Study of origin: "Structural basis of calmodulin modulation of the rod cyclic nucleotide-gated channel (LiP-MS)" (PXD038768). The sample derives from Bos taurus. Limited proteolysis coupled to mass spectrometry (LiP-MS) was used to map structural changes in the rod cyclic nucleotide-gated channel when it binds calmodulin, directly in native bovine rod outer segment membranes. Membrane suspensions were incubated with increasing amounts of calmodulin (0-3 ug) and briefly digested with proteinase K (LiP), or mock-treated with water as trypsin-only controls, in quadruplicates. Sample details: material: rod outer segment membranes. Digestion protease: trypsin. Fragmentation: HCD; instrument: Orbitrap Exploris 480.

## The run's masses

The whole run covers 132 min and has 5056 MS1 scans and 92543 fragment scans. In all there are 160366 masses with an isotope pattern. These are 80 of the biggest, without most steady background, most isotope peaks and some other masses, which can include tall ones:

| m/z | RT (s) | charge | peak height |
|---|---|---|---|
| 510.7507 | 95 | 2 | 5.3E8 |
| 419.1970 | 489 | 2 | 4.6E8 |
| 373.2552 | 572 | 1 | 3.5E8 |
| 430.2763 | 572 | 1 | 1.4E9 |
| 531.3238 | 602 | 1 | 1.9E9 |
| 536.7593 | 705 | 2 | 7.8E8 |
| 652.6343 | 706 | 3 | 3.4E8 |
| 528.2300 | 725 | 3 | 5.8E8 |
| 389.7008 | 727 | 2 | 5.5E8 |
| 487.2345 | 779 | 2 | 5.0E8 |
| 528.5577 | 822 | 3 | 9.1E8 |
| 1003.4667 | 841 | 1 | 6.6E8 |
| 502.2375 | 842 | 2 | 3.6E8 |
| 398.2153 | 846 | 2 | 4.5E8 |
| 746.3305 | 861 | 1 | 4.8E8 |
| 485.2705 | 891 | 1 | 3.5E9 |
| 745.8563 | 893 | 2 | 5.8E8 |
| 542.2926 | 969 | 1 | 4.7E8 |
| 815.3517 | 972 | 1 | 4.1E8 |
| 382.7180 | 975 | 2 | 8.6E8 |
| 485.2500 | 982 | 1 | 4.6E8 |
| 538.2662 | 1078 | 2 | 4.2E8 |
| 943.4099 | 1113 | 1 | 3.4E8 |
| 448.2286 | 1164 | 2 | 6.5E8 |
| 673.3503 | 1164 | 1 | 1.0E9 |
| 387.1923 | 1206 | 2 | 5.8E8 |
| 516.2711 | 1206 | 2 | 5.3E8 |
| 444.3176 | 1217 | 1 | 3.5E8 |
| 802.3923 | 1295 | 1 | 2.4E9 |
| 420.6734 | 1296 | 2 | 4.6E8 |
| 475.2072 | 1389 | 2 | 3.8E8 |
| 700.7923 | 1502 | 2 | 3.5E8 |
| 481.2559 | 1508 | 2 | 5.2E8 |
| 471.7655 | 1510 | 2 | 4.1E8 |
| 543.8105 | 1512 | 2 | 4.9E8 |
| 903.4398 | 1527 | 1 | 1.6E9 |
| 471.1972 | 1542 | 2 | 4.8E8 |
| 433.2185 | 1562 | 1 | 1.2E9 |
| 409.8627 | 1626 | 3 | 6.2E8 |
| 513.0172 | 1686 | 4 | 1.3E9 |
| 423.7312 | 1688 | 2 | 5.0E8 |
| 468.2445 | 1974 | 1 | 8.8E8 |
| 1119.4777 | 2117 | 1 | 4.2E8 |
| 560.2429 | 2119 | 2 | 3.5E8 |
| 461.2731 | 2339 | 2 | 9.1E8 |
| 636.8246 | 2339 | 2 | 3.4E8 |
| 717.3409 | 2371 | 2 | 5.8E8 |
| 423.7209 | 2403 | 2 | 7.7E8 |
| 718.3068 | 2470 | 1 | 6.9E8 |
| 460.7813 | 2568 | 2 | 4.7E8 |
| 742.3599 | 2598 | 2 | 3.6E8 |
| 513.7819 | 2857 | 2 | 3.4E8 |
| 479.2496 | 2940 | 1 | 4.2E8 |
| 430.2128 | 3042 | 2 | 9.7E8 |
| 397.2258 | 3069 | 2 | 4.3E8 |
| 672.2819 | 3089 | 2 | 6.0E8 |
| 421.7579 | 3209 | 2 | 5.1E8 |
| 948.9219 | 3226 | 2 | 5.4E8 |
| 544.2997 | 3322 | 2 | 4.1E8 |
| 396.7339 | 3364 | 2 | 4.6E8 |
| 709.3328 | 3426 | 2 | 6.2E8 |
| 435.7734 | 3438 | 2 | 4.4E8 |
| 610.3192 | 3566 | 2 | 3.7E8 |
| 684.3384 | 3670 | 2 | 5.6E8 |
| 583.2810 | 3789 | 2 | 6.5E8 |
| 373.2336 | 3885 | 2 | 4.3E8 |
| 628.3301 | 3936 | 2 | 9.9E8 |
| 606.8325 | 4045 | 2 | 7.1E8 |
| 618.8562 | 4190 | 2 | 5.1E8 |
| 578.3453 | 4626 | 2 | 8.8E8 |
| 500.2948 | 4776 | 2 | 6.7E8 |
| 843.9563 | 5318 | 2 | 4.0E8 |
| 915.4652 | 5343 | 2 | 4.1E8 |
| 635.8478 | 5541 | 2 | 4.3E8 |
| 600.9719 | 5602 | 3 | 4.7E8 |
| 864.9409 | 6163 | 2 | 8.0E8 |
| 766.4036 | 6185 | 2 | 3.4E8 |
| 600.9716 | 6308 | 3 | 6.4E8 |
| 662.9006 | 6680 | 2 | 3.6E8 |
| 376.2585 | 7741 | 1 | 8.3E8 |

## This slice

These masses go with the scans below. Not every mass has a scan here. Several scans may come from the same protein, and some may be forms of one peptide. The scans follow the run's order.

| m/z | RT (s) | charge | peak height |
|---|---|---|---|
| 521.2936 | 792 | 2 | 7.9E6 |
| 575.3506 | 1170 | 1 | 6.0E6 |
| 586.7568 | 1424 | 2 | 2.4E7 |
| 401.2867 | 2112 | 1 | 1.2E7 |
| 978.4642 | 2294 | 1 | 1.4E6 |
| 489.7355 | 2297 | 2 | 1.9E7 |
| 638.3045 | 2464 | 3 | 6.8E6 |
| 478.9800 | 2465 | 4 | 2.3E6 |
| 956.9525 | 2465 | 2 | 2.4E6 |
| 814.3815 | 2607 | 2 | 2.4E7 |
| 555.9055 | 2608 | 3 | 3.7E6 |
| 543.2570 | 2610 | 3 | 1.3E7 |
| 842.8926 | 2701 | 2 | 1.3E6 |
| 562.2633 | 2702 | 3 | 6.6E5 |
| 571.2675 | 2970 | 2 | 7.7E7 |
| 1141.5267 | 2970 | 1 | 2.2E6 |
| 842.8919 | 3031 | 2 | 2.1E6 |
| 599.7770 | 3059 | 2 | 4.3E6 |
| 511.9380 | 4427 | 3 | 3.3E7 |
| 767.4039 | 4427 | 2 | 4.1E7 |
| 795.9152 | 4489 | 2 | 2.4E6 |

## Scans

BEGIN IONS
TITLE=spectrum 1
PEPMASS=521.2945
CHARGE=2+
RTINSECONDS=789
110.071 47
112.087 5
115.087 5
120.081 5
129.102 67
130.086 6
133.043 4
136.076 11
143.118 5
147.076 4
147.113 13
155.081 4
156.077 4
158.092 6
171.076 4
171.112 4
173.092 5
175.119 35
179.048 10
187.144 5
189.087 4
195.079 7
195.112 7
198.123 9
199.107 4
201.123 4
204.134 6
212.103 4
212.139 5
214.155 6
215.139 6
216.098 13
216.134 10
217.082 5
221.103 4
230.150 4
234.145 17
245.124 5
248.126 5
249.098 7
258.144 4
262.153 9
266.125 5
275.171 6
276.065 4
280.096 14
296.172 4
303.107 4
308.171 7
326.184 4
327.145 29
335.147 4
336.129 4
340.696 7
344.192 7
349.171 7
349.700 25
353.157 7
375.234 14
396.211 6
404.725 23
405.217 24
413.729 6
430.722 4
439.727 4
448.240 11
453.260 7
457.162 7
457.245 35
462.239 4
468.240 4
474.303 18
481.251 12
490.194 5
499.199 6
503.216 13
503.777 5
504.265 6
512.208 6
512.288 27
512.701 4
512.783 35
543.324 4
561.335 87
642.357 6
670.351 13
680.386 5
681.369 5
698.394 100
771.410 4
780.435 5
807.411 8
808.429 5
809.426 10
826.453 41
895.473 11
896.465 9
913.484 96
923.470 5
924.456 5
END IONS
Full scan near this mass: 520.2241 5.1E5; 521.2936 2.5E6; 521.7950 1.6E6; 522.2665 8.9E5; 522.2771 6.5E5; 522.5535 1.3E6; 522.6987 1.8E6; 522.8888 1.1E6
Fragment ions: 175.119: y1 +R | 262.153: y2 +S | 375.234: y3 +L | 474.303: y4 +V | 561.335: y5 +S | 698.394: y6 +H | 349.700: y6^2+ | 826.453: y7 +Q | 413.729: y7^2+ | 913.484: y8 +S | 457.245: y8^2+ | 216.134: b2 +KS | 344.192: b3 +Q | 481.251: b4 +H | 780.435: b7 +SVL | 158.092: y1-NH3 | 245.124: y2-NH3 | 543.324: y5-H2O | 680.386: y6-H2O | 681.369: y6-NH3 | 340.696: y6-H2O^2+ | 809.426: y7-NH3 | 404.725: y7-H2O^2+ | 405.217: y7-NH3^2+ | 895.473: y8-H2O | 896.465: y8-NH3 | 448.240: y8-H2O^2+ | 198.123: b2-H2O | 199.107: b2-NH3 | 326.184: b3-H2O | 512.288: prec-H2O^2+ | 512.783: prec-NH3^2+ | 201.123: internal LS | 216.098: internal SQ | 266.125: internal QH | 335.147: internal SQH-H2O | 353.157: internal SQH | 110.071: imm. H | 112.087: imm. R-NH3
Assignment: KSQHSVLSR - 99%
From: Syntaxin-3 (STX3, A0AAA9SF66)

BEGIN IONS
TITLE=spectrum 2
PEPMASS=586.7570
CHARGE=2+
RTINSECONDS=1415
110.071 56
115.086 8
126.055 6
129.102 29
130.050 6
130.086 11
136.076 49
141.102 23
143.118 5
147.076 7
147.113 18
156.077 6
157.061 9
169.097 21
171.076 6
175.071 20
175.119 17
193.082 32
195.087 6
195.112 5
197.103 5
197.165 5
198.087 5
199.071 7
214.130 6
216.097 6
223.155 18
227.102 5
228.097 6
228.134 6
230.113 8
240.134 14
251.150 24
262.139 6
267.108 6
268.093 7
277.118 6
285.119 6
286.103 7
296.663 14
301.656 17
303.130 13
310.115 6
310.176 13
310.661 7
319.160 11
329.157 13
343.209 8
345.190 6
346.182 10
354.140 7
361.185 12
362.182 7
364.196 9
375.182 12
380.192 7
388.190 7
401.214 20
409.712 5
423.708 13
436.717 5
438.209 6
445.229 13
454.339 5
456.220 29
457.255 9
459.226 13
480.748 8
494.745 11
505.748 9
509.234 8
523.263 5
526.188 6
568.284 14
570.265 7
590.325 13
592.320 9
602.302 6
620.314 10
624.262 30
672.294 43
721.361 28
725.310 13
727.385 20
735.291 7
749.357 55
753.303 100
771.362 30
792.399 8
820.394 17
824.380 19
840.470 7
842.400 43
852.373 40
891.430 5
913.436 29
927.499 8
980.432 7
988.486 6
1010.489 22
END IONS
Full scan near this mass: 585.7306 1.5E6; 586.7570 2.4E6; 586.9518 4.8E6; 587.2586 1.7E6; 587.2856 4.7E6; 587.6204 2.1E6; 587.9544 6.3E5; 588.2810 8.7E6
Fragment ions: 193.082: y2 +SS | 251.150: b2 +HI | 380.192: b3 +E | 509.234: b4 +E | 624.262: b5 +D | 753.303: b6 +E | 852.373: b7 +V | 980.432: b8 +Q | 175.071: y2-H2O | 303.130: y3-H2O | 362.182: b3-H2O | 735.291: b6-H2O | 223.155: a2 | 725.310: a6 | 824.380: a7 | 110.071: imm. H
Assignment: HIEEDEVQSS - 99%
From: Syntaxin-3 (STX3, A0AAA9SF66)

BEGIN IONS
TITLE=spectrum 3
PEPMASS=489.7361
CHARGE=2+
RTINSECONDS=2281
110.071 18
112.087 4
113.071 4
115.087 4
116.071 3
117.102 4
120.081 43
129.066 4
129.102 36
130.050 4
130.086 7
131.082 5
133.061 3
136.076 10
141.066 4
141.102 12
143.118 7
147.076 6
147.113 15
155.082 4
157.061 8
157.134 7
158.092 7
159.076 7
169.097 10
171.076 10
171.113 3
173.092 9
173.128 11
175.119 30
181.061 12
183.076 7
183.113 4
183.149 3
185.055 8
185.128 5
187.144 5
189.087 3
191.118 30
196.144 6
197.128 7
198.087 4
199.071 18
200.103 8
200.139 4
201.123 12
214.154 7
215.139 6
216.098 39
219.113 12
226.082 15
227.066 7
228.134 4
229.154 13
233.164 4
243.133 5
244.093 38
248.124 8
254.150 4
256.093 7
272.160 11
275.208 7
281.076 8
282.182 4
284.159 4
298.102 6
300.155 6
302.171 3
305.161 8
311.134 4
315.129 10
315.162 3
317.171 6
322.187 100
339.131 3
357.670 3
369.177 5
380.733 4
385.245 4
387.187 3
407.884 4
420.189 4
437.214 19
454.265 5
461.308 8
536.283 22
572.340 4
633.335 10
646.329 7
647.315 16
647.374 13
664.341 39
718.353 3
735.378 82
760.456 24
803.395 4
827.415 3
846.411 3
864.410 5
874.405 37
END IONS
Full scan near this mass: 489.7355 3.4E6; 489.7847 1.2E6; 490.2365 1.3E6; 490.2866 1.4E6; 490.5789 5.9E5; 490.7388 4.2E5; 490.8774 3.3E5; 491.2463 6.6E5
Fragment ions: 175.119: y1 +R | 322.187: y2 +F | 437.214: y3 +D | 536.283: y4 +V | 664.341: y5 +Q | 735.378: y6 +A | 244.093: b2 +NE | 315.129: b3 +A | 158.092: y1-NH3 | 305.161: y2-NH3 | 420.189: y3-NH3 | 646.329: y5-H2O | 647.315: y5-NH3 | 718.353: y6-NH3 | 846.411: y7-H2O | 226.082: b2-H2O | 227.066: b2-NH3 | 298.102: b3-NH3 | 216.098: a2 | 200.103: internal AQ | 200.139: internal QV-CO | 228.134: internal QV | 112.087: imm. R-NH3 | 120.081: imm. F
Assignment: NEAQVDFR - 99%
From: Syntaxin-3 (STX3, A0AAA9SF66)

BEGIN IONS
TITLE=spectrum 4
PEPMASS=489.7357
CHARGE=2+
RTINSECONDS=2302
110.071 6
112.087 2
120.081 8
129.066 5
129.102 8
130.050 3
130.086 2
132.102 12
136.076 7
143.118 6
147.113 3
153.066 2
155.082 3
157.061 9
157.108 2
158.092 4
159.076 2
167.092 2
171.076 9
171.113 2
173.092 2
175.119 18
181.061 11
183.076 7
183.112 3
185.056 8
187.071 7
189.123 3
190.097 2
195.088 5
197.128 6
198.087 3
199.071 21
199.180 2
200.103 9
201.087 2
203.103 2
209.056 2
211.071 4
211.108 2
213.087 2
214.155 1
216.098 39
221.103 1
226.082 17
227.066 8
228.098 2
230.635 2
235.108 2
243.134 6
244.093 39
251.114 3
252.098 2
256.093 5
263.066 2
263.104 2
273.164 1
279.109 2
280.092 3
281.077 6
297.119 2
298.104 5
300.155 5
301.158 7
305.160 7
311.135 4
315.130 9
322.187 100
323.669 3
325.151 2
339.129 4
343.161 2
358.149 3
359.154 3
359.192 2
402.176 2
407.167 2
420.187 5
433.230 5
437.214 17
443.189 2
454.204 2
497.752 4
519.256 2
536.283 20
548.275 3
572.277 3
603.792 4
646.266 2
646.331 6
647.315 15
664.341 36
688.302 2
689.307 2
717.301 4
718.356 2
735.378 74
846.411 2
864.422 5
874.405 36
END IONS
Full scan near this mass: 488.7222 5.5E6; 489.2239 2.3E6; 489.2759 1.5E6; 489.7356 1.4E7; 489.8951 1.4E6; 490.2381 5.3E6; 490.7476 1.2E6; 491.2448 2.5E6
The same precursor as scan 3 and at about the same time. The peaks in common include scan 3's b2, b3, y1, y2, y3, y4, y5 and y6.
Fragment ions: 175.119: y1 +R | 322.187: y2 +F | 437.214: y3 +D | 536.283: y4 +V | 664.341: y5 +Q | 735.378: y6 +A | 864.422: y7 +E | 244.093: b2 +NE | 315.130: b3 +A | 443.189: b4 +Q | 157.108: y1-H2O | 158.092: y1-NH3 | 305.160: y2-NH3 | 420.187: y3-NH3 | 519.256: y4-NH3 | 646.331: y5-H2O | 647.315: y5-NH3 | 323.669: y5-H2O^2+ | 718.356: y6-NH3 | 846.411: y7-H2O | 226.082: b2-H2O | 227.066: b2-NH3 | 297.119: b3-H2O | 298.104: b3-NH3 | 216.098: a2 | 173.092: internal EA-CO | 183.076: internal EA-H2O | 200.103: internal AQ | 201.087: internal EA | 235.108: internal DF-CO | 263.104: internal DF | 343.161: internal QVD | 112.087: imm. R-NH3 | 120.081: imm. F
Assignment: NEAQVDFR - 99%
From: Syntaxin-3 (STX3, A0AAA9SF66)

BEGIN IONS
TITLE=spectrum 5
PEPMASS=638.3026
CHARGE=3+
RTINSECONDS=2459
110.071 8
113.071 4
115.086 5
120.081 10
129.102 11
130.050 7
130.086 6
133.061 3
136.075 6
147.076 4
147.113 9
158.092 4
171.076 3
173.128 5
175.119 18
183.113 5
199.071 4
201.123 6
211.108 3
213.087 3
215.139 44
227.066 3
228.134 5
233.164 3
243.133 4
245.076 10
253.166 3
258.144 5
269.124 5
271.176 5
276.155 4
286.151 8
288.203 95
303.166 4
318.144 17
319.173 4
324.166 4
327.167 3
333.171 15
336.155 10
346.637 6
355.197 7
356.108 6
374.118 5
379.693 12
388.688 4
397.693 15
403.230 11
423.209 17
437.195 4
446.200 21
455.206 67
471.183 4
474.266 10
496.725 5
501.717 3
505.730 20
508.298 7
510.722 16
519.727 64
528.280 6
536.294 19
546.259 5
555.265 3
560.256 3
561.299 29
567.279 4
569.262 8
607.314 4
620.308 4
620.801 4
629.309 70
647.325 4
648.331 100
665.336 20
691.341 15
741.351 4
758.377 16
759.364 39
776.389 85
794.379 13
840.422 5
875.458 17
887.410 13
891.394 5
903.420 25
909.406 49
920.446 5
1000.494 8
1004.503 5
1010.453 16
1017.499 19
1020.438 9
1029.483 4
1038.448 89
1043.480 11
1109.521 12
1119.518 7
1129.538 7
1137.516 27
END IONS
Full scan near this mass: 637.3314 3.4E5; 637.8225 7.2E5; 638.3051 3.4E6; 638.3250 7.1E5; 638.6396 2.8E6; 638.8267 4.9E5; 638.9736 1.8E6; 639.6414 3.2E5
Fragment ions: 175.119: y1 +R | 288.203: y2 +L | 403.230: y3 +D | 474.266: y4 +A | 561.299: y5 +S | 648.331: y6 +S | 776.389: y7 +Q | 875.458: y8 +V | 1004.503: y9 +E | 1119.518: y10 +D | 286.151: b2 +ER | 423.209: b3 +H | 536.294: b4 +I | 665.336: b5 +E | 333.171: b5^2+ | 794.379: b6 +E | 397.693: b6^2+ | 909.406: b7 +D | 455.206: b7^2+ | 1038.448: b8 +E | 519.727: b8^2+ | 1137.516: b9 +V | 569.262: b9^2+ | 158.092: y1-NH3 | 271.176: y2-NH3 | 758.377: y7-H2O | 759.364: y7-NH3 | 379.693: y7-H2O^2+ | 269.124: b2-NH3 | 647.325: b5-H2O | 324.166: b5-H2O^2+ | 388.688: b6-H2O^2+ | 891.394: b7-H2O | 446.200: b7-H2O^2+ | 1020.438: b8-H2O | 510.722: b8-H2O^2+ | 560.256: b9-H2O^2+ | 508.298: a4 | 1010.453: a8 | 1109.521: a9 | 215.139: internal IE-CO | 227.066: internal ED-H2O | 228.134: internal VQ | 243.133: internal IE | 245.076: internal ED | 356.108: internal EED-H2O | 374.118: internal EED | 110.071: imm. H
Assignment: ERHIEEDEVQSSADLR - 99%
From: Syntaxin-3 (STX3, A0AAA9SF66)

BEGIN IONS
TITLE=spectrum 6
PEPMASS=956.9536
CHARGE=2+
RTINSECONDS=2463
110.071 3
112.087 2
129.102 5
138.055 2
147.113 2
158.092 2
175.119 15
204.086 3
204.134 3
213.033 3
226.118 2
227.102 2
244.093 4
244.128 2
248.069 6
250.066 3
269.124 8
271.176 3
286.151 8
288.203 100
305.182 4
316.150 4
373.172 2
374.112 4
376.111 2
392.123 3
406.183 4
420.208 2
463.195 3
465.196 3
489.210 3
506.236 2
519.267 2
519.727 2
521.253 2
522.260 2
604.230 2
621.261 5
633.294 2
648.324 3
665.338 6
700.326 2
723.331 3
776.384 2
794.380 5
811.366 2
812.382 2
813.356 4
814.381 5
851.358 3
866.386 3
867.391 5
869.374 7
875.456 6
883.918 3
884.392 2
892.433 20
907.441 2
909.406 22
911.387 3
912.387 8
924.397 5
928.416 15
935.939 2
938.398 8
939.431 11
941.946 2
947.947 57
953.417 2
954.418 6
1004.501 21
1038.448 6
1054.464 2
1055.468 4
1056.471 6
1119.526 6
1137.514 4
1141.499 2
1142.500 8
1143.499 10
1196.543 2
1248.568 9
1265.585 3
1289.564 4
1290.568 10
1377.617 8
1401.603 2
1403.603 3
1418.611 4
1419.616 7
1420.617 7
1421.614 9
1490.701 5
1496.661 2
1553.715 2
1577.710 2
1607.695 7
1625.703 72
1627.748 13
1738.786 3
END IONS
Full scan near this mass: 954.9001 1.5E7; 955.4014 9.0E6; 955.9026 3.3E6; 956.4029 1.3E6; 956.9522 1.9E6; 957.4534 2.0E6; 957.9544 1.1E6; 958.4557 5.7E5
The same neutral mass as scan 5, at another charge and at about the same time. Shared peaks include scan 5's b8^2+, b9, y1, y2, y7, y8, y9 and y10.
Fragment ions: 175.119: y1 +R | 288.203: y2 +L | 776.384: y7 | 875.456: y8 +V | 1004.501: y9 +E | 1119.526: y10 +D | 1248.568: y11 +E | 1377.617: y12 +E | 1490.701: y13 +I | 1627.748: y14 +H | 814.381: y14^2+ | 892.433: y15^2+ +R | 286.151: b2 +ER | 665.338: b5 +HIE | 794.380: b6 +E | 909.406: b7 +D | 1038.448: b8 +E | 519.727: b8^2+ | 1137.514: b9 +V | 1265.585: b10 +Q | 633.294: b10^2+ | 1625.703: b14 | 813.356: b14^2+ | 1738.786: b15 +L | 158.092: y1-NH3 | 271.176: y2-NH3 | 883.918: y15-NH3^2+ | 269.124: b2-NH3 | 406.183: b3-NH3 | 519.267: b4-NH3 | 1607.695: b14-H2O | 947.947: prec-H2O^2+ | 110.071: imm. H | 112.087: imm. R-NH3
Assignment: ERHIEEDEVQSSADLR - 99%
From: Syntaxin-3 (STX3, A0AAA9SF66)

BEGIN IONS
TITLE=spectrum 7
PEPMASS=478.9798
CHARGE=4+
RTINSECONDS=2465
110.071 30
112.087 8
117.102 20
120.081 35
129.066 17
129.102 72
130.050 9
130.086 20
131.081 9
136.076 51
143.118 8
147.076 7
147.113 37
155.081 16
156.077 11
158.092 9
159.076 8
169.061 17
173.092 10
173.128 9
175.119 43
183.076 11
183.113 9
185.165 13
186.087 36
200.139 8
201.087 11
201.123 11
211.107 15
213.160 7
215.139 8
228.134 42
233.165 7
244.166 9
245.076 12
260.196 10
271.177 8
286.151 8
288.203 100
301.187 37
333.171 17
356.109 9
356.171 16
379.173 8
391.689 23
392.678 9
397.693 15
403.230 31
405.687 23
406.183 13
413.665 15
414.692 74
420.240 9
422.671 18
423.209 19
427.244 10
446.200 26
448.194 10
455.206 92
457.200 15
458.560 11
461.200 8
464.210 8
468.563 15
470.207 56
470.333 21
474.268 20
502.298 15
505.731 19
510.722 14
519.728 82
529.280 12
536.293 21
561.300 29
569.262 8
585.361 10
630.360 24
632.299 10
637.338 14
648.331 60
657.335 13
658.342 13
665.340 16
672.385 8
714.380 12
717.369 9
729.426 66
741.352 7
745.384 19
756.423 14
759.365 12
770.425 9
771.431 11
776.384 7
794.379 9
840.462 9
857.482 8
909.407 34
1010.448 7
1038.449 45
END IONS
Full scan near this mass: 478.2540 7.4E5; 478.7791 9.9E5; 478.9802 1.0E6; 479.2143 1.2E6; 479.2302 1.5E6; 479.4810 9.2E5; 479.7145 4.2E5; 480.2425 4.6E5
The same neutral mass as scan 6, in a different charge state and at about the same time. Shared peaks include that scan's b5, b6, b7, b8, b8^2+, y1, y2 and y7.
Fragment ions: 175.119: y1 +R | 288.203: y2 +L | 403.230: y3 +D | 474.268: y4 +A | 561.300: y5 +S | 648.331: y6 +S | 776.384: y7 +Q | 286.151: b2 +ER | 423.209: b3 +H | 536.293: b4 +I | 665.340: b5 +E | 333.171: b5^2+ | 794.379: b6 +E | 397.693: b6^2+ | 909.407: b7 +D | 455.206: b7^2+ | 1038.449: b8 +E | 519.728: b8^2+ | 569.262: b9^2+ +V | 158.092: y1-NH3 | 271.177: y2-NH3 | 759.365: y7-NH3 | 406.183: b3-NH3 | 446.200: b7-H2O^2+ | 510.722: b8-H2O^2+ | 637.338: a5 | 1010.448: a8 | 110.071: imm. H | 112.087: imm. R-NH3
Assignment: ERHIEEDEVQSSADLR - 99%
From: Syntaxin-3 (STX3, A0AAA9SF66)

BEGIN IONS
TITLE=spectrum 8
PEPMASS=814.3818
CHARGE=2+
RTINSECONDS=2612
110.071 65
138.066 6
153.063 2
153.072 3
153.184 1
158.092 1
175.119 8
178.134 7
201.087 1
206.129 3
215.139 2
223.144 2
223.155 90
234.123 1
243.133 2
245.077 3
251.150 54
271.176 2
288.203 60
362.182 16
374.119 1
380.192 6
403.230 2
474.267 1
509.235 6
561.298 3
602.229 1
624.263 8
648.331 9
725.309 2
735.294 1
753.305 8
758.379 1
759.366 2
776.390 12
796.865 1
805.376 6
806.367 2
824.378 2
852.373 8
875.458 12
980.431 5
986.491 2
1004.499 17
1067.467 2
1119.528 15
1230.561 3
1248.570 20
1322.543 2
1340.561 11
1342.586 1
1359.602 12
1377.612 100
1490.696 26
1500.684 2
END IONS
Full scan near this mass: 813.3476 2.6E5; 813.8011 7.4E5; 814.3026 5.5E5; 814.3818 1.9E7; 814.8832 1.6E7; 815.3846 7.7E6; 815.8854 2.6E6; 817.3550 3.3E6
Relative to scan 5, this peptide measures about 285.14 Da lighter. Recurring here: that scan's y3, y4, y5, y6, y7, y8, y9 and y10. Shifted by that mass: scan 5's b4 to 251.150 (b2 here), b5 to 380.192 (b3 here), b6 to 509.235 (b4 here), b7 to 624.263 (b5 here), b8 to 753.305 (b6 here).
Fragment ions: 175.119: y1 +R | 288.203: y2 +L | 403.230: y3 +D | 474.267: y4 +A | 561.298: y5 +S | 648.331: y6 +S | 776.390: y7 +Q | 875.458: y8 +V | 1004.499: y9 +E | 1119.528: y10 +D | 1248.570: y11 +E | 1377.612: y12 +E | 1490.696: y13 +I | 251.150: b2 +HI | 380.192: b3 +E | 509.235: b4 +E | 624.263: b5 +D | 753.305: b6 +E | 852.373: b7 +V | 980.431: b8 +Q | 1067.467: b9 +S | 1340.561: b12 +SAD | 158.092: y1-NH3 | 271.176: y2-NH3 | 758.379: y7-H2O | 759.366: y7-NH3 | 986.491: y9-H2O | 1230.561: y11-H2O | 1359.602: y12-H2O | 362.182: b3-H2O | 735.294: b6-H2O | 1322.543: b12-H2O | 223.155: a2 | 725.309: a6 | 824.378: a7 | 805.376: prec-H2O^2+ | 215.139: internal IE-CO | 243.133: internal IE | 245.077: internal ED | 374.119: internal EED | 110.071: imm. H
Assignment: HIEEDEVQSSADLR - 99%
From: Syntaxin-3 (STX3, A0AAA9SF66)

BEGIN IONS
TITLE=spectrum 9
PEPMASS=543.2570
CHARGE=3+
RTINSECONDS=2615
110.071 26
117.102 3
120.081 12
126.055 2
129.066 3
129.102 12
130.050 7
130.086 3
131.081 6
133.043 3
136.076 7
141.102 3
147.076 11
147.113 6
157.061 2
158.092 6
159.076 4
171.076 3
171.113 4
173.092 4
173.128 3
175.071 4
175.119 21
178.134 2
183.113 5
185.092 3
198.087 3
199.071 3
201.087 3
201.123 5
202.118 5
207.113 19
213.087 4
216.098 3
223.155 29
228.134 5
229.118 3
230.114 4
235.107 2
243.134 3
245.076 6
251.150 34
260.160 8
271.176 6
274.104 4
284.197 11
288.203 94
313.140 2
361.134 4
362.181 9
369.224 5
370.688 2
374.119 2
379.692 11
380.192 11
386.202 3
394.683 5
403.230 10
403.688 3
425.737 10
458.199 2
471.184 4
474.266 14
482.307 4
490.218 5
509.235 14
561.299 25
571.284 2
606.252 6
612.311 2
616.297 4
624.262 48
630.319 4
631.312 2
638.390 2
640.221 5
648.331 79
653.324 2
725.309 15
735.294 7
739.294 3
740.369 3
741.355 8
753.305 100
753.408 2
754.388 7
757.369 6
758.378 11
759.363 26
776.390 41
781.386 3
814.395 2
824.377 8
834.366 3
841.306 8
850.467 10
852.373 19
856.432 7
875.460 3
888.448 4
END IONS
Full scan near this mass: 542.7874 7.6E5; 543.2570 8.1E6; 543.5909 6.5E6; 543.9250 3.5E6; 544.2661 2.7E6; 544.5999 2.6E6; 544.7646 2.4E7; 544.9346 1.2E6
The same neutral mass as scan 8, at another charge and at about the same time. The peaks in common include scan 8's y1, y2, y3, y4, y5, y6, y7 and y8.
Fragment ions: 175.119: y1 +R | 288.203: y2 +L | 403.230: y3 +D | 202.118: y3^2+ | 474.266: y4 +A | 561.299: y5 +S | 648.331: y6 +S | 776.390: y7 +Q | 875.460: y8 +V | 251.150: b2 +HI | 380.192: b3 +E | 509.235: b4 +E | 624.262: b5 +D | 753.305: b6 +E | 852.373: b7 +V | 158.092: y1-NH3 | 271.176: y2-NH3 | 386.202: y3-NH3 | 630.319: y6-H2O | 758.378: y7-H2O | 759.363: y7-NH3 | 379.692: y7-H2O^2+ | 362.181: b3-H2O | 606.252: b5-H2O | 735.294: b6-H2O | 834.366: b7-H2O | 223.155: a2 | 725.309: a6 | 824.377: a7 | 131.081: internal SA-CO | 147.076: internal SS-CO | 157.061: internal SS-H2O | 159.076: internal SA | 175.071: internal SS | 198.087: internal QS-H2O | 201.123: internal EV-CO | 216.098: internal QS | 228.134: internal VQ | 229.118: internal EV | 243.134: internal IE | 245.076: internal ED | 274.104: internal SAD | 361.134: internal SSAD | 374.119: internal EED | 110.071: imm. H
Assignment: HIEEDEVQSSADLR - 99%
From: Syntaxin-3 (STX3, A0AAA9SF66)

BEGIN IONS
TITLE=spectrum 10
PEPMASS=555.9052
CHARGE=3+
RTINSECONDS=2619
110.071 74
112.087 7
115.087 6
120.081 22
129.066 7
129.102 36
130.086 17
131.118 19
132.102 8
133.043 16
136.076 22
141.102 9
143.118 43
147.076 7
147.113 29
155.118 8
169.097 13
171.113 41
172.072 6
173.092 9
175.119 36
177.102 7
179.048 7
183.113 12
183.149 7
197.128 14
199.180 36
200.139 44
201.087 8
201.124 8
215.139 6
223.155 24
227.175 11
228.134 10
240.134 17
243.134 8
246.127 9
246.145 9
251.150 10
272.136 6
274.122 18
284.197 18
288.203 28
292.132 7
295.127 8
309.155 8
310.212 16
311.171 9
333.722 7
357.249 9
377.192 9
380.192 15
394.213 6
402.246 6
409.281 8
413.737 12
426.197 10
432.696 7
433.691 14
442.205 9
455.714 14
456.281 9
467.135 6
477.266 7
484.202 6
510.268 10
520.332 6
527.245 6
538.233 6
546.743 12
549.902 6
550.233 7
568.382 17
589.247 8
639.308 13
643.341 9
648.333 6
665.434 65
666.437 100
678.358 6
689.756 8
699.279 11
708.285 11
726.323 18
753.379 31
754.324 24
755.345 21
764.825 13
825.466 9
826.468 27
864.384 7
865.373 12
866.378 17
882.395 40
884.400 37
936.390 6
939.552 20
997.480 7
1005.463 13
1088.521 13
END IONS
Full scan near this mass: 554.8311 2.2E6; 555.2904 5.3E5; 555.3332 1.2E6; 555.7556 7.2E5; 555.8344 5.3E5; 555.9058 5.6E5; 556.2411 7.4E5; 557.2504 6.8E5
Fragment ions: none made
Assignment: unidentified

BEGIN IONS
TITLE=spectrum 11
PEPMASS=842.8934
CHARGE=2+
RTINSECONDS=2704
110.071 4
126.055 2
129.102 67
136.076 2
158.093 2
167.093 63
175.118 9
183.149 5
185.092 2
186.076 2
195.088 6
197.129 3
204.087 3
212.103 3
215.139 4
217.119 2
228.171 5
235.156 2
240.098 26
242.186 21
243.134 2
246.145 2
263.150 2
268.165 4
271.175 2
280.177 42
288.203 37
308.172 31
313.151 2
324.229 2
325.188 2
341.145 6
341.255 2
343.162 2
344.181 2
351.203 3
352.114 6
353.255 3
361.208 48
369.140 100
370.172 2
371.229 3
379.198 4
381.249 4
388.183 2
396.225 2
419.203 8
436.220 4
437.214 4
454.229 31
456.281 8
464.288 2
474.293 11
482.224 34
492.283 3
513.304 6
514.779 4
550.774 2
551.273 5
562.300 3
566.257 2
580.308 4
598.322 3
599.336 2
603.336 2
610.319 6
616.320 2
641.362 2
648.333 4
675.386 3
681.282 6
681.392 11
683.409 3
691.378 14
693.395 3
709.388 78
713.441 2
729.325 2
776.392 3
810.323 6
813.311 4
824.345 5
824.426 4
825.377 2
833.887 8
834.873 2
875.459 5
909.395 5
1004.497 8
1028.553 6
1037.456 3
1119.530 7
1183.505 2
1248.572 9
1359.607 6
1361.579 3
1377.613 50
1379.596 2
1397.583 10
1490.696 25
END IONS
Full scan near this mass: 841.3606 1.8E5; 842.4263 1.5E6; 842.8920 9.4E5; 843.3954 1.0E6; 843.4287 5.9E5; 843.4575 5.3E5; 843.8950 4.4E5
Against scan 9, this peptide measures about 57.02 Da heavier. Recurring here: that scan's y1, y2, y6, y7 and y8. Shifted by that mass: scan 9's b2 to 308.172, b3 to 437.214, b4 to 566.257, b5 to 681.282, b6 to 810.323.
Fragment ions: 175.118: y1 +R | 288.203: y2 +L | 648.333: y6 | 776.392: y7 +Q | 875.459: y8 +V | 1004.497: y9 +E | 1119.530: y10 +D | 1248.572: y11 +E | 1377.613: y12 +E | 1490.696: y13 +I | 308.172: b2 +H[Carbamidomethyl]I | 437.214: b3 +E | 566.257: b4 +E | 681.282: b5 +D | 810.323: b6 +E | 909.395: b7 +V | 1037.456: b8 +Q | 1397.583: b12 | 158.093: y1-NH3 | 271.175: y2-NH3 | 1359.607: y12-H2O | 419.203: b3-H2O | 167.093: a1 | 280.177: a2 | 833.887: prec-H2O^2+ | 110.071: imm. H
Assignment: H[Carbamidomethyl]IEEDEVQSSADLR - 85%
From: Syntaxin-3 (STX3, A0AAA9SF66)

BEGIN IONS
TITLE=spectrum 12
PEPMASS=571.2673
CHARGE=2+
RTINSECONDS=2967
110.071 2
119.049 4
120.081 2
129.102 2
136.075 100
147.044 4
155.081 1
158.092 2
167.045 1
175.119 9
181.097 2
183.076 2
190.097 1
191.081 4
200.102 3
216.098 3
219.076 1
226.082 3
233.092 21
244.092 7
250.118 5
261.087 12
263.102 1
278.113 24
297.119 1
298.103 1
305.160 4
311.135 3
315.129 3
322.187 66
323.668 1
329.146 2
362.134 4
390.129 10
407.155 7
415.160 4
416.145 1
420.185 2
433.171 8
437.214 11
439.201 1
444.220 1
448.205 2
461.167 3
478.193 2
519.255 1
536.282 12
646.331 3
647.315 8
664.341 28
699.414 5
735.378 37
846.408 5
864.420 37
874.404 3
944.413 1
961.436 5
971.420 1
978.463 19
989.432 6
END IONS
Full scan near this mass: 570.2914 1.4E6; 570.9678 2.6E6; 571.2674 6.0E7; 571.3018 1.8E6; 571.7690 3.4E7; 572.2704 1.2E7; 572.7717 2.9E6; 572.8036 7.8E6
Against scan 3, this peptide measures about 163.06 Da heavier. Recurring here: that scan's y1, y2, y3, y4, y5 and y6. Moved by the same mass: that scan's b2 to 407.155 (b3 here), b3 to 478.193 (b4 here).
Fragment ions: 175.119: y1 +R | 322.187: y2 +F | 437.214: y3 +D | 536.282: y4 +V | 664.341: y5 +Q | 735.378: y6 +A | 864.420: y7 +E | 978.463: y8 +N | 278.113: b2 +YN | 407.155: b3 +E | 478.193: b4 +A | 158.092: y1-NH3 | 305.160: y2-NH3 | 420.185: y3-NH3 | 519.255: y4-NH3 | 646.331: y5-H2O | 647.315: y5-NH3 | 323.668: y5-H2O^2+ | 846.408: y7-H2O | 961.436: y8-NH3 | 261.087: b2-NH3 | 390.129: b3-NH3 | 461.167: b4-NH3 | 250.118: a2 | 200.102: internal AQ | 216.098: internal NE-CO | 226.082: internal NE-H2O | 244.092: internal NE | 263.102: internal DF | 297.119: internal NEA-H2O | 311.135: internal EAQ-H2O | 315.129: internal NEA | 329.146: internal EAQ | 120.081: imm. F | 136.075: imm. Y
Assignment: YNEAQVDFR - 99%
From: Syntaxin-3 (STX3, A0AAA9SF66)

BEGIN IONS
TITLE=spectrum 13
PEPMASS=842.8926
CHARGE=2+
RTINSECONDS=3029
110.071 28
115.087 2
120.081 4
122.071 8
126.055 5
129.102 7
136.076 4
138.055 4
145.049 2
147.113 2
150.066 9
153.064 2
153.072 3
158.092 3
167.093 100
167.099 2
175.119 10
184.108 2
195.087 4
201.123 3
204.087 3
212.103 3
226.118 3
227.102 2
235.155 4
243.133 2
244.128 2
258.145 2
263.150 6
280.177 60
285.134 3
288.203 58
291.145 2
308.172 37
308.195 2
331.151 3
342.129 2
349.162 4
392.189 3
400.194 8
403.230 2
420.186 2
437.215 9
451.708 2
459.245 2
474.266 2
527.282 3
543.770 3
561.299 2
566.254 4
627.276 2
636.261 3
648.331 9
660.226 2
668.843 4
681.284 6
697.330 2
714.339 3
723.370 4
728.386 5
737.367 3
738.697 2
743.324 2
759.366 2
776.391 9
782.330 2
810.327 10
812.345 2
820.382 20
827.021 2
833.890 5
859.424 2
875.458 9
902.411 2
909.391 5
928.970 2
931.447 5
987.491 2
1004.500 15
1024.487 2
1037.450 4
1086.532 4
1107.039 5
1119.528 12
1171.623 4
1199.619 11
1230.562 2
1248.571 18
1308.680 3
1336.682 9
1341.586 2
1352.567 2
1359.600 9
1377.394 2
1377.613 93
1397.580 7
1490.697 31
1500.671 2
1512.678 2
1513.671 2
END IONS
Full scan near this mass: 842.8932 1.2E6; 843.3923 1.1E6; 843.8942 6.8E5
The same precursor as scan 11, but 5 min later. The peaks in common include scan 11's y6, y7, y8, y9, y10, y11, y12 and y13.
Fragment ions: 175.119: y1 +R | 288.203: y2 +L | 403.230: y3 +D | 474.266: y4 +A | 561.299: y5 +S | 648.331: y6 +S | 776.391: y7 +Q | 875.458: y8 +V | 1004.500: y9 +E | 1119.528: y10 +D | 1248.571: y11 +E | 1377.613: y12 +E | 1490.697: y13 +I | 308.172: b2 +H[Carbamidomethyl]I | 437.215: b3 +E | 566.254: b4 +E | 681.284: b5 +D | 810.327: b6 +E | 909.391: b7 +V | 1037.450: b8 +Q | 1397.580: b12 | 158.092: y1-NH3 | 759.366: y7-NH3 | 1230.562: y11-H2O | 1359.600: y12-H2O | 167.093: a1 | 280.177: a2 | 782.330: a6 | 833.890: prec-H2O^2+ | 243.133: internal IE | 110.071: imm. H
Assignment: H[Carbamidomethyl]IEEDEVQSSADLR - 75%; [Carbamidomethyl]-HIEEDEVQSSADLR - 15%
These differ only in where the modification sits.
From: Syntaxin-3 (STX3, A0AAA9SF66)

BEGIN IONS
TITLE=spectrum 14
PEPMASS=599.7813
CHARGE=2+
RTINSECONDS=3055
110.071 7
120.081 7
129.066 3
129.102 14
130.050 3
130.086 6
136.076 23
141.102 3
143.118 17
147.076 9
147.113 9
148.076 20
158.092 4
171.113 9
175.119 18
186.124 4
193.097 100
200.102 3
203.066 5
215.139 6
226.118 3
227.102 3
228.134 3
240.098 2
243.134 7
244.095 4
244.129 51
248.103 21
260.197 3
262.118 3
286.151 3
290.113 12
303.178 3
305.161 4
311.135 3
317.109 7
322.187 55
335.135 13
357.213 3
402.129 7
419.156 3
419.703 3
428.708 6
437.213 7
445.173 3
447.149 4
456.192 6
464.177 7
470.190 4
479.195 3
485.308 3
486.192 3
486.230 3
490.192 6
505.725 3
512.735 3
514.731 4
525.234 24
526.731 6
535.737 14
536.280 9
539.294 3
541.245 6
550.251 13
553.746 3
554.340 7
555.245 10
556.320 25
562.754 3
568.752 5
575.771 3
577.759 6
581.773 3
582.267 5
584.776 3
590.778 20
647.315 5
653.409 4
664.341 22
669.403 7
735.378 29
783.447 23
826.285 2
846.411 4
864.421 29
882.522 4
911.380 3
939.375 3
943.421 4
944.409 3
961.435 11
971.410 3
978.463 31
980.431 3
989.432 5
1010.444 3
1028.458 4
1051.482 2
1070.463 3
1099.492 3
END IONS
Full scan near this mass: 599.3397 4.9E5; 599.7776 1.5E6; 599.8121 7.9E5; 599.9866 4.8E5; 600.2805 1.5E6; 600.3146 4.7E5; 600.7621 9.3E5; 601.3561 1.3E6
Compared with scan 12, this peptide measures about 57.03 Da heavier. Shared peaks include scan 12's y1, y2, y3, y4, y5, y6, y7 and y8. Moved by the same mass: scan 12's b2 to 335.135, b3 to 464.177.
Fragment ions: 175.119: y1 +R | 322.187: y2 +F | 437.213: y3 +D | 536.280: y4 +V | 664.341: y5 +Q | 735.378: y6 +A | 864.421: y7 +E | 978.463: y8 +N | 335.135: b2 +[Carbamidomethyl]-YN | 464.177: b3 +E | 158.092: y1-NH3 | 305.161: y2-NH3 | 647.315: y5-NH3 | 846.411: y7-H2O | 961.435: y8-NH3 | 447.149: b3-NH3 | 193.097: a1 | 590.778: prec-H2O^2+ | 200.102: internal AQ | 228.134: internal QV | 244.095: internal NE | 120.081: imm. F | 136.076: imm. Y
Assignment: [Carbamidomethyl]-YNEAQVDFR - 85%
From: Syntaxin-3 (STX3, A0AAA9SF66)

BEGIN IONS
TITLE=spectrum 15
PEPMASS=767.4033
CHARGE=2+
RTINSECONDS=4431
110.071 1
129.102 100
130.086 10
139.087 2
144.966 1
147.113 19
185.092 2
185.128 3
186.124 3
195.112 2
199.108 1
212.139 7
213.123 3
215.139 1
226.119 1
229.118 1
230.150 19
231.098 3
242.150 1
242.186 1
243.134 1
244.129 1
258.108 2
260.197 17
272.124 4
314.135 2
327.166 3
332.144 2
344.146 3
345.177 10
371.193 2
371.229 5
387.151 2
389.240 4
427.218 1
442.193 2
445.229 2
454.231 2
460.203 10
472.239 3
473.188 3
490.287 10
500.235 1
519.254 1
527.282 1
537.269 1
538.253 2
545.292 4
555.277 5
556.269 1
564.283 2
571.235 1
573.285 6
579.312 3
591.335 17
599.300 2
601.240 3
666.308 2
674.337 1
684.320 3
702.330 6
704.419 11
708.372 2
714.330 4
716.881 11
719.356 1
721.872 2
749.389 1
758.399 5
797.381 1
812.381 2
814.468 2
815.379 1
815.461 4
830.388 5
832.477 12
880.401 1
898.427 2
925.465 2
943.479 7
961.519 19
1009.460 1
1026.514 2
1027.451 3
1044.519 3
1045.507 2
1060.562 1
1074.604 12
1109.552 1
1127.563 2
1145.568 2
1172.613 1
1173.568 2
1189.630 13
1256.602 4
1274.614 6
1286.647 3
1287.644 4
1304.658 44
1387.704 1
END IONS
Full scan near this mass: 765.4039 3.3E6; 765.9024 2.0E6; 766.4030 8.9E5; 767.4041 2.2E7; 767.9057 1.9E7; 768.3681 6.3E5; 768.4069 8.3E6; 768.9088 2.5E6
Fragment ions: 147.113: y1 +K | 260.197: y2 +I | 389.240: y3 +E | 490.287: y4 +T | 591.335: y5 +T | 704.419: y6 +L | 832.477: y7 +Q | 961.519: y8 +E | 1074.604: y9 +L | 1189.630: y10 +D | 1304.658: y11 +D | 716.881: y12^2+ +K | 230.150: b2 +TK | 345.177: b3 +D | 460.203: b4 +D | 573.285: b5 +L | 702.330: b6 +E | 830.388: b7 +Q | 943.479: b8 +L | 472.239: b8^2+ | 1044.519: b9 +T | 1145.568: b10 +T | 1274.614: b11 +E | 1387.704: b12 +I | 129.102: y1-H2O | 130.086: y1-NH3 | 242.186: y2-H2O | 371.229: y3-H2O | 814.468: y7-H2O | 1172.613: y10-NH3 | 1286.647: y11-H2O | 708.372: y12-NH3^2+ | 212.139: b2-H2O | 213.123: b2-NH3 | 327.166: b3-H2O | 442.193: b4-H2O | 555.277: b5-H2O | 684.320: b6-H2O | 812.381: b7-H2O | 925.465: b8-H2O | 1026.514: b9-H2O | 1127.563: b10-H2O | 564.283: b10-H2O^2+ | 1256.602: b11-H2O | 545.292: a5 | 674.337: a6 | 758.399: prec-H2O^2+ | 215.139: internal LT | 229.118: internal DL | 231.098: internal TE | 242.150: internal QL | 243.134: internal LE | 244.129: internal KD | 258.108: internal EQ | 314.135: internal TTE-H2O | 332.144: internal TTE | 344.146: internal DDL | 371.193: internal LEQ | 445.229: internal LTTE | 473.188: internal DDLE | 1287.644: y11-H2O 13C
Assignment: TKDDLEQLTTEIK - 99%
From: Syntaxin-3 (STX3, A0AAA9SF66)

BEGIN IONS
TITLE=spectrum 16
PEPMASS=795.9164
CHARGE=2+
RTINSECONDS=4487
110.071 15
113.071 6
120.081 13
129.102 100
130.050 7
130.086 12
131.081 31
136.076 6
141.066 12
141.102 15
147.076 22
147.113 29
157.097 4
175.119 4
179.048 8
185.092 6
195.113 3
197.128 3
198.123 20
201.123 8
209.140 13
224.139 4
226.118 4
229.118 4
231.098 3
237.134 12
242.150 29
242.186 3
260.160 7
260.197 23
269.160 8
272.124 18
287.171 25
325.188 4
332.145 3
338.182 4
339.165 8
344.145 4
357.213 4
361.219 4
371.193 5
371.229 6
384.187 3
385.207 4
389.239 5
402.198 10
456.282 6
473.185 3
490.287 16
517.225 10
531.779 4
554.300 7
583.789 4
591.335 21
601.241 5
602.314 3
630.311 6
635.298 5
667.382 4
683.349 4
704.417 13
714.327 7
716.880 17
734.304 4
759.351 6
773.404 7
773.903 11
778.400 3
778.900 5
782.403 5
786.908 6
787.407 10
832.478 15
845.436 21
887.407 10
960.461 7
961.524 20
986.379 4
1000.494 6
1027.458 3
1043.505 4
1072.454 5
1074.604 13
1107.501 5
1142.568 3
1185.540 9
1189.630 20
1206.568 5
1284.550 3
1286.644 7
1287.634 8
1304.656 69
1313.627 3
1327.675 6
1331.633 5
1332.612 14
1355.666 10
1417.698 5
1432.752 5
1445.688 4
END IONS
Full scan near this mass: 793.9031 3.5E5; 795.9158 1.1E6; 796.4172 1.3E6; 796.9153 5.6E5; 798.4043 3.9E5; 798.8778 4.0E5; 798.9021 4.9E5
Compared with scan 15, this peptide measures about 57.03 Da heavier. The peaks in common include that scan's y5, y6, y7, y8, y9, y10, y11 and y12^2+. Shifted by that mass: that scan's b2 to 287.171, b3 to 402.198, b4 to 517.225, b5 to 630.311, b6 to 759.351.
Fragment ions: 147.113: y1 +K | 260.197: y2 +I | 389.239: y3 +E | 490.287: y4 +T | 591.335: y5 +T | 704.417: y6 +L | 832.478: y7 +Q | 961.524: y8 +E | 1074.604: y9 +L | 1189.630: y10 +D | 1304.656: y11 +D | 1432.752: y12 +K | 716.880: y12^2+ | 287.171: b2 +[Carbamidomethyl]-TK | 402.198: b3 +D | 517.225: b4 +D | 630.311: b5 +L | 759.351: b6 +E | 887.407: b7 +Q | 1000.494: b8 +L | 1331.633: b11 +TTE | 129.102: y1-H2O | 130.086: y1-NH3 | 242.186: y2-H2O | 371.229: y3-H2O | 1286.644: y11-H2O | 1287.634: y11-NH3 | 269.160: b2-H2O | 384.187: b3-H2O | 1313.627: b11-H2O | 131.081: a1 | 602.314: a5 | 786.908: prec-H2O^2+ | 787.407: prec-NH3^2+ | 201.123: internal DL-CO | 229.118: internal DL | 231.098: internal TE | 242.150: internal QL | 332.145: internal TTE | 344.145: internal DDL | 371.193: internal LEQ | 473.185: internal DDLE
Assignment: [Carbamidomethyl]-TKDDLEQLTTEIK - 75%
From: Syntaxin-3 (STX3, A0AAA9SF66), if the peptide is right

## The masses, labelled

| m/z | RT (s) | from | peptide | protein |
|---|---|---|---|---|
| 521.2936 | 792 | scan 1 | KSQHSVLSR | STX3 |
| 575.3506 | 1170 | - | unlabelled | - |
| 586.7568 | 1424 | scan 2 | HIEEDEVQSS | STX3 |
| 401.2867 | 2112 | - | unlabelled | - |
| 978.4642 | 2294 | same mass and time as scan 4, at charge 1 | NEAQVDFR | STX3 |
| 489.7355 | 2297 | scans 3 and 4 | NEAQVDFR | STX3 |
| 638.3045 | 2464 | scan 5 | ERHIEEDEVQSSADLR | STX3 |
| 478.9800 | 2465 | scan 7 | ERHIEEDEVQSSADLR | STX3 |
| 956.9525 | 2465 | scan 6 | ERHIEEDEVQSSADLR | STX3 |
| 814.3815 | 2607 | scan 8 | HIEEDEVQSSADLR | STX3 |
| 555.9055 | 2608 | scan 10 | unlabelled | - |
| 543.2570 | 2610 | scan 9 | HIEEDEVQSSADLR | STX3 |
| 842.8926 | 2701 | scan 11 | H[Carbamidomethyl]IEEDEVQSSADLR | STX3 |
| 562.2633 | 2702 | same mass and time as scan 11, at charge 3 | H[Carbamidomethyl]IEEDEVQSSADLR | STX3 |
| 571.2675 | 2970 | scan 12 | YNEAQVDFR | STX3 |
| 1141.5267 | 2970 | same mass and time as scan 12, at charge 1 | YNEAQVDFR | STX3 |
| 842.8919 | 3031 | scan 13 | H[Carbamidomethyl]IEEDEVQSSADLR (site uncertain) | STX3 |
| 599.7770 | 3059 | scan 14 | [Carbamidomethyl]-YNEAQVDFR | STX3 |
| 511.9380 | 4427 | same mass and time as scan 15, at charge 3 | TKDDLEQLTTEIK | STX3 |
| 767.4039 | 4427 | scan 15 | TKDDLEQLTTEIK | STX3 |
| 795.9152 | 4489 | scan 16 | [Carbamidomethyl]-TKDDLEQLTTEIK (uncertain) | STX3, if the peptide is right |

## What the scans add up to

- Scans 1, 2, 3, 4, 5, 6, 7, 8, 9, 11, 12, 13, 14 and 15: 7 peptides of Syntaxin-3 (STX3, A0AAA9SF66). These scans cover residues 73-85, 99-114, 117-125 and 134-142 of its 299 residues. Scan 16 may belong here too.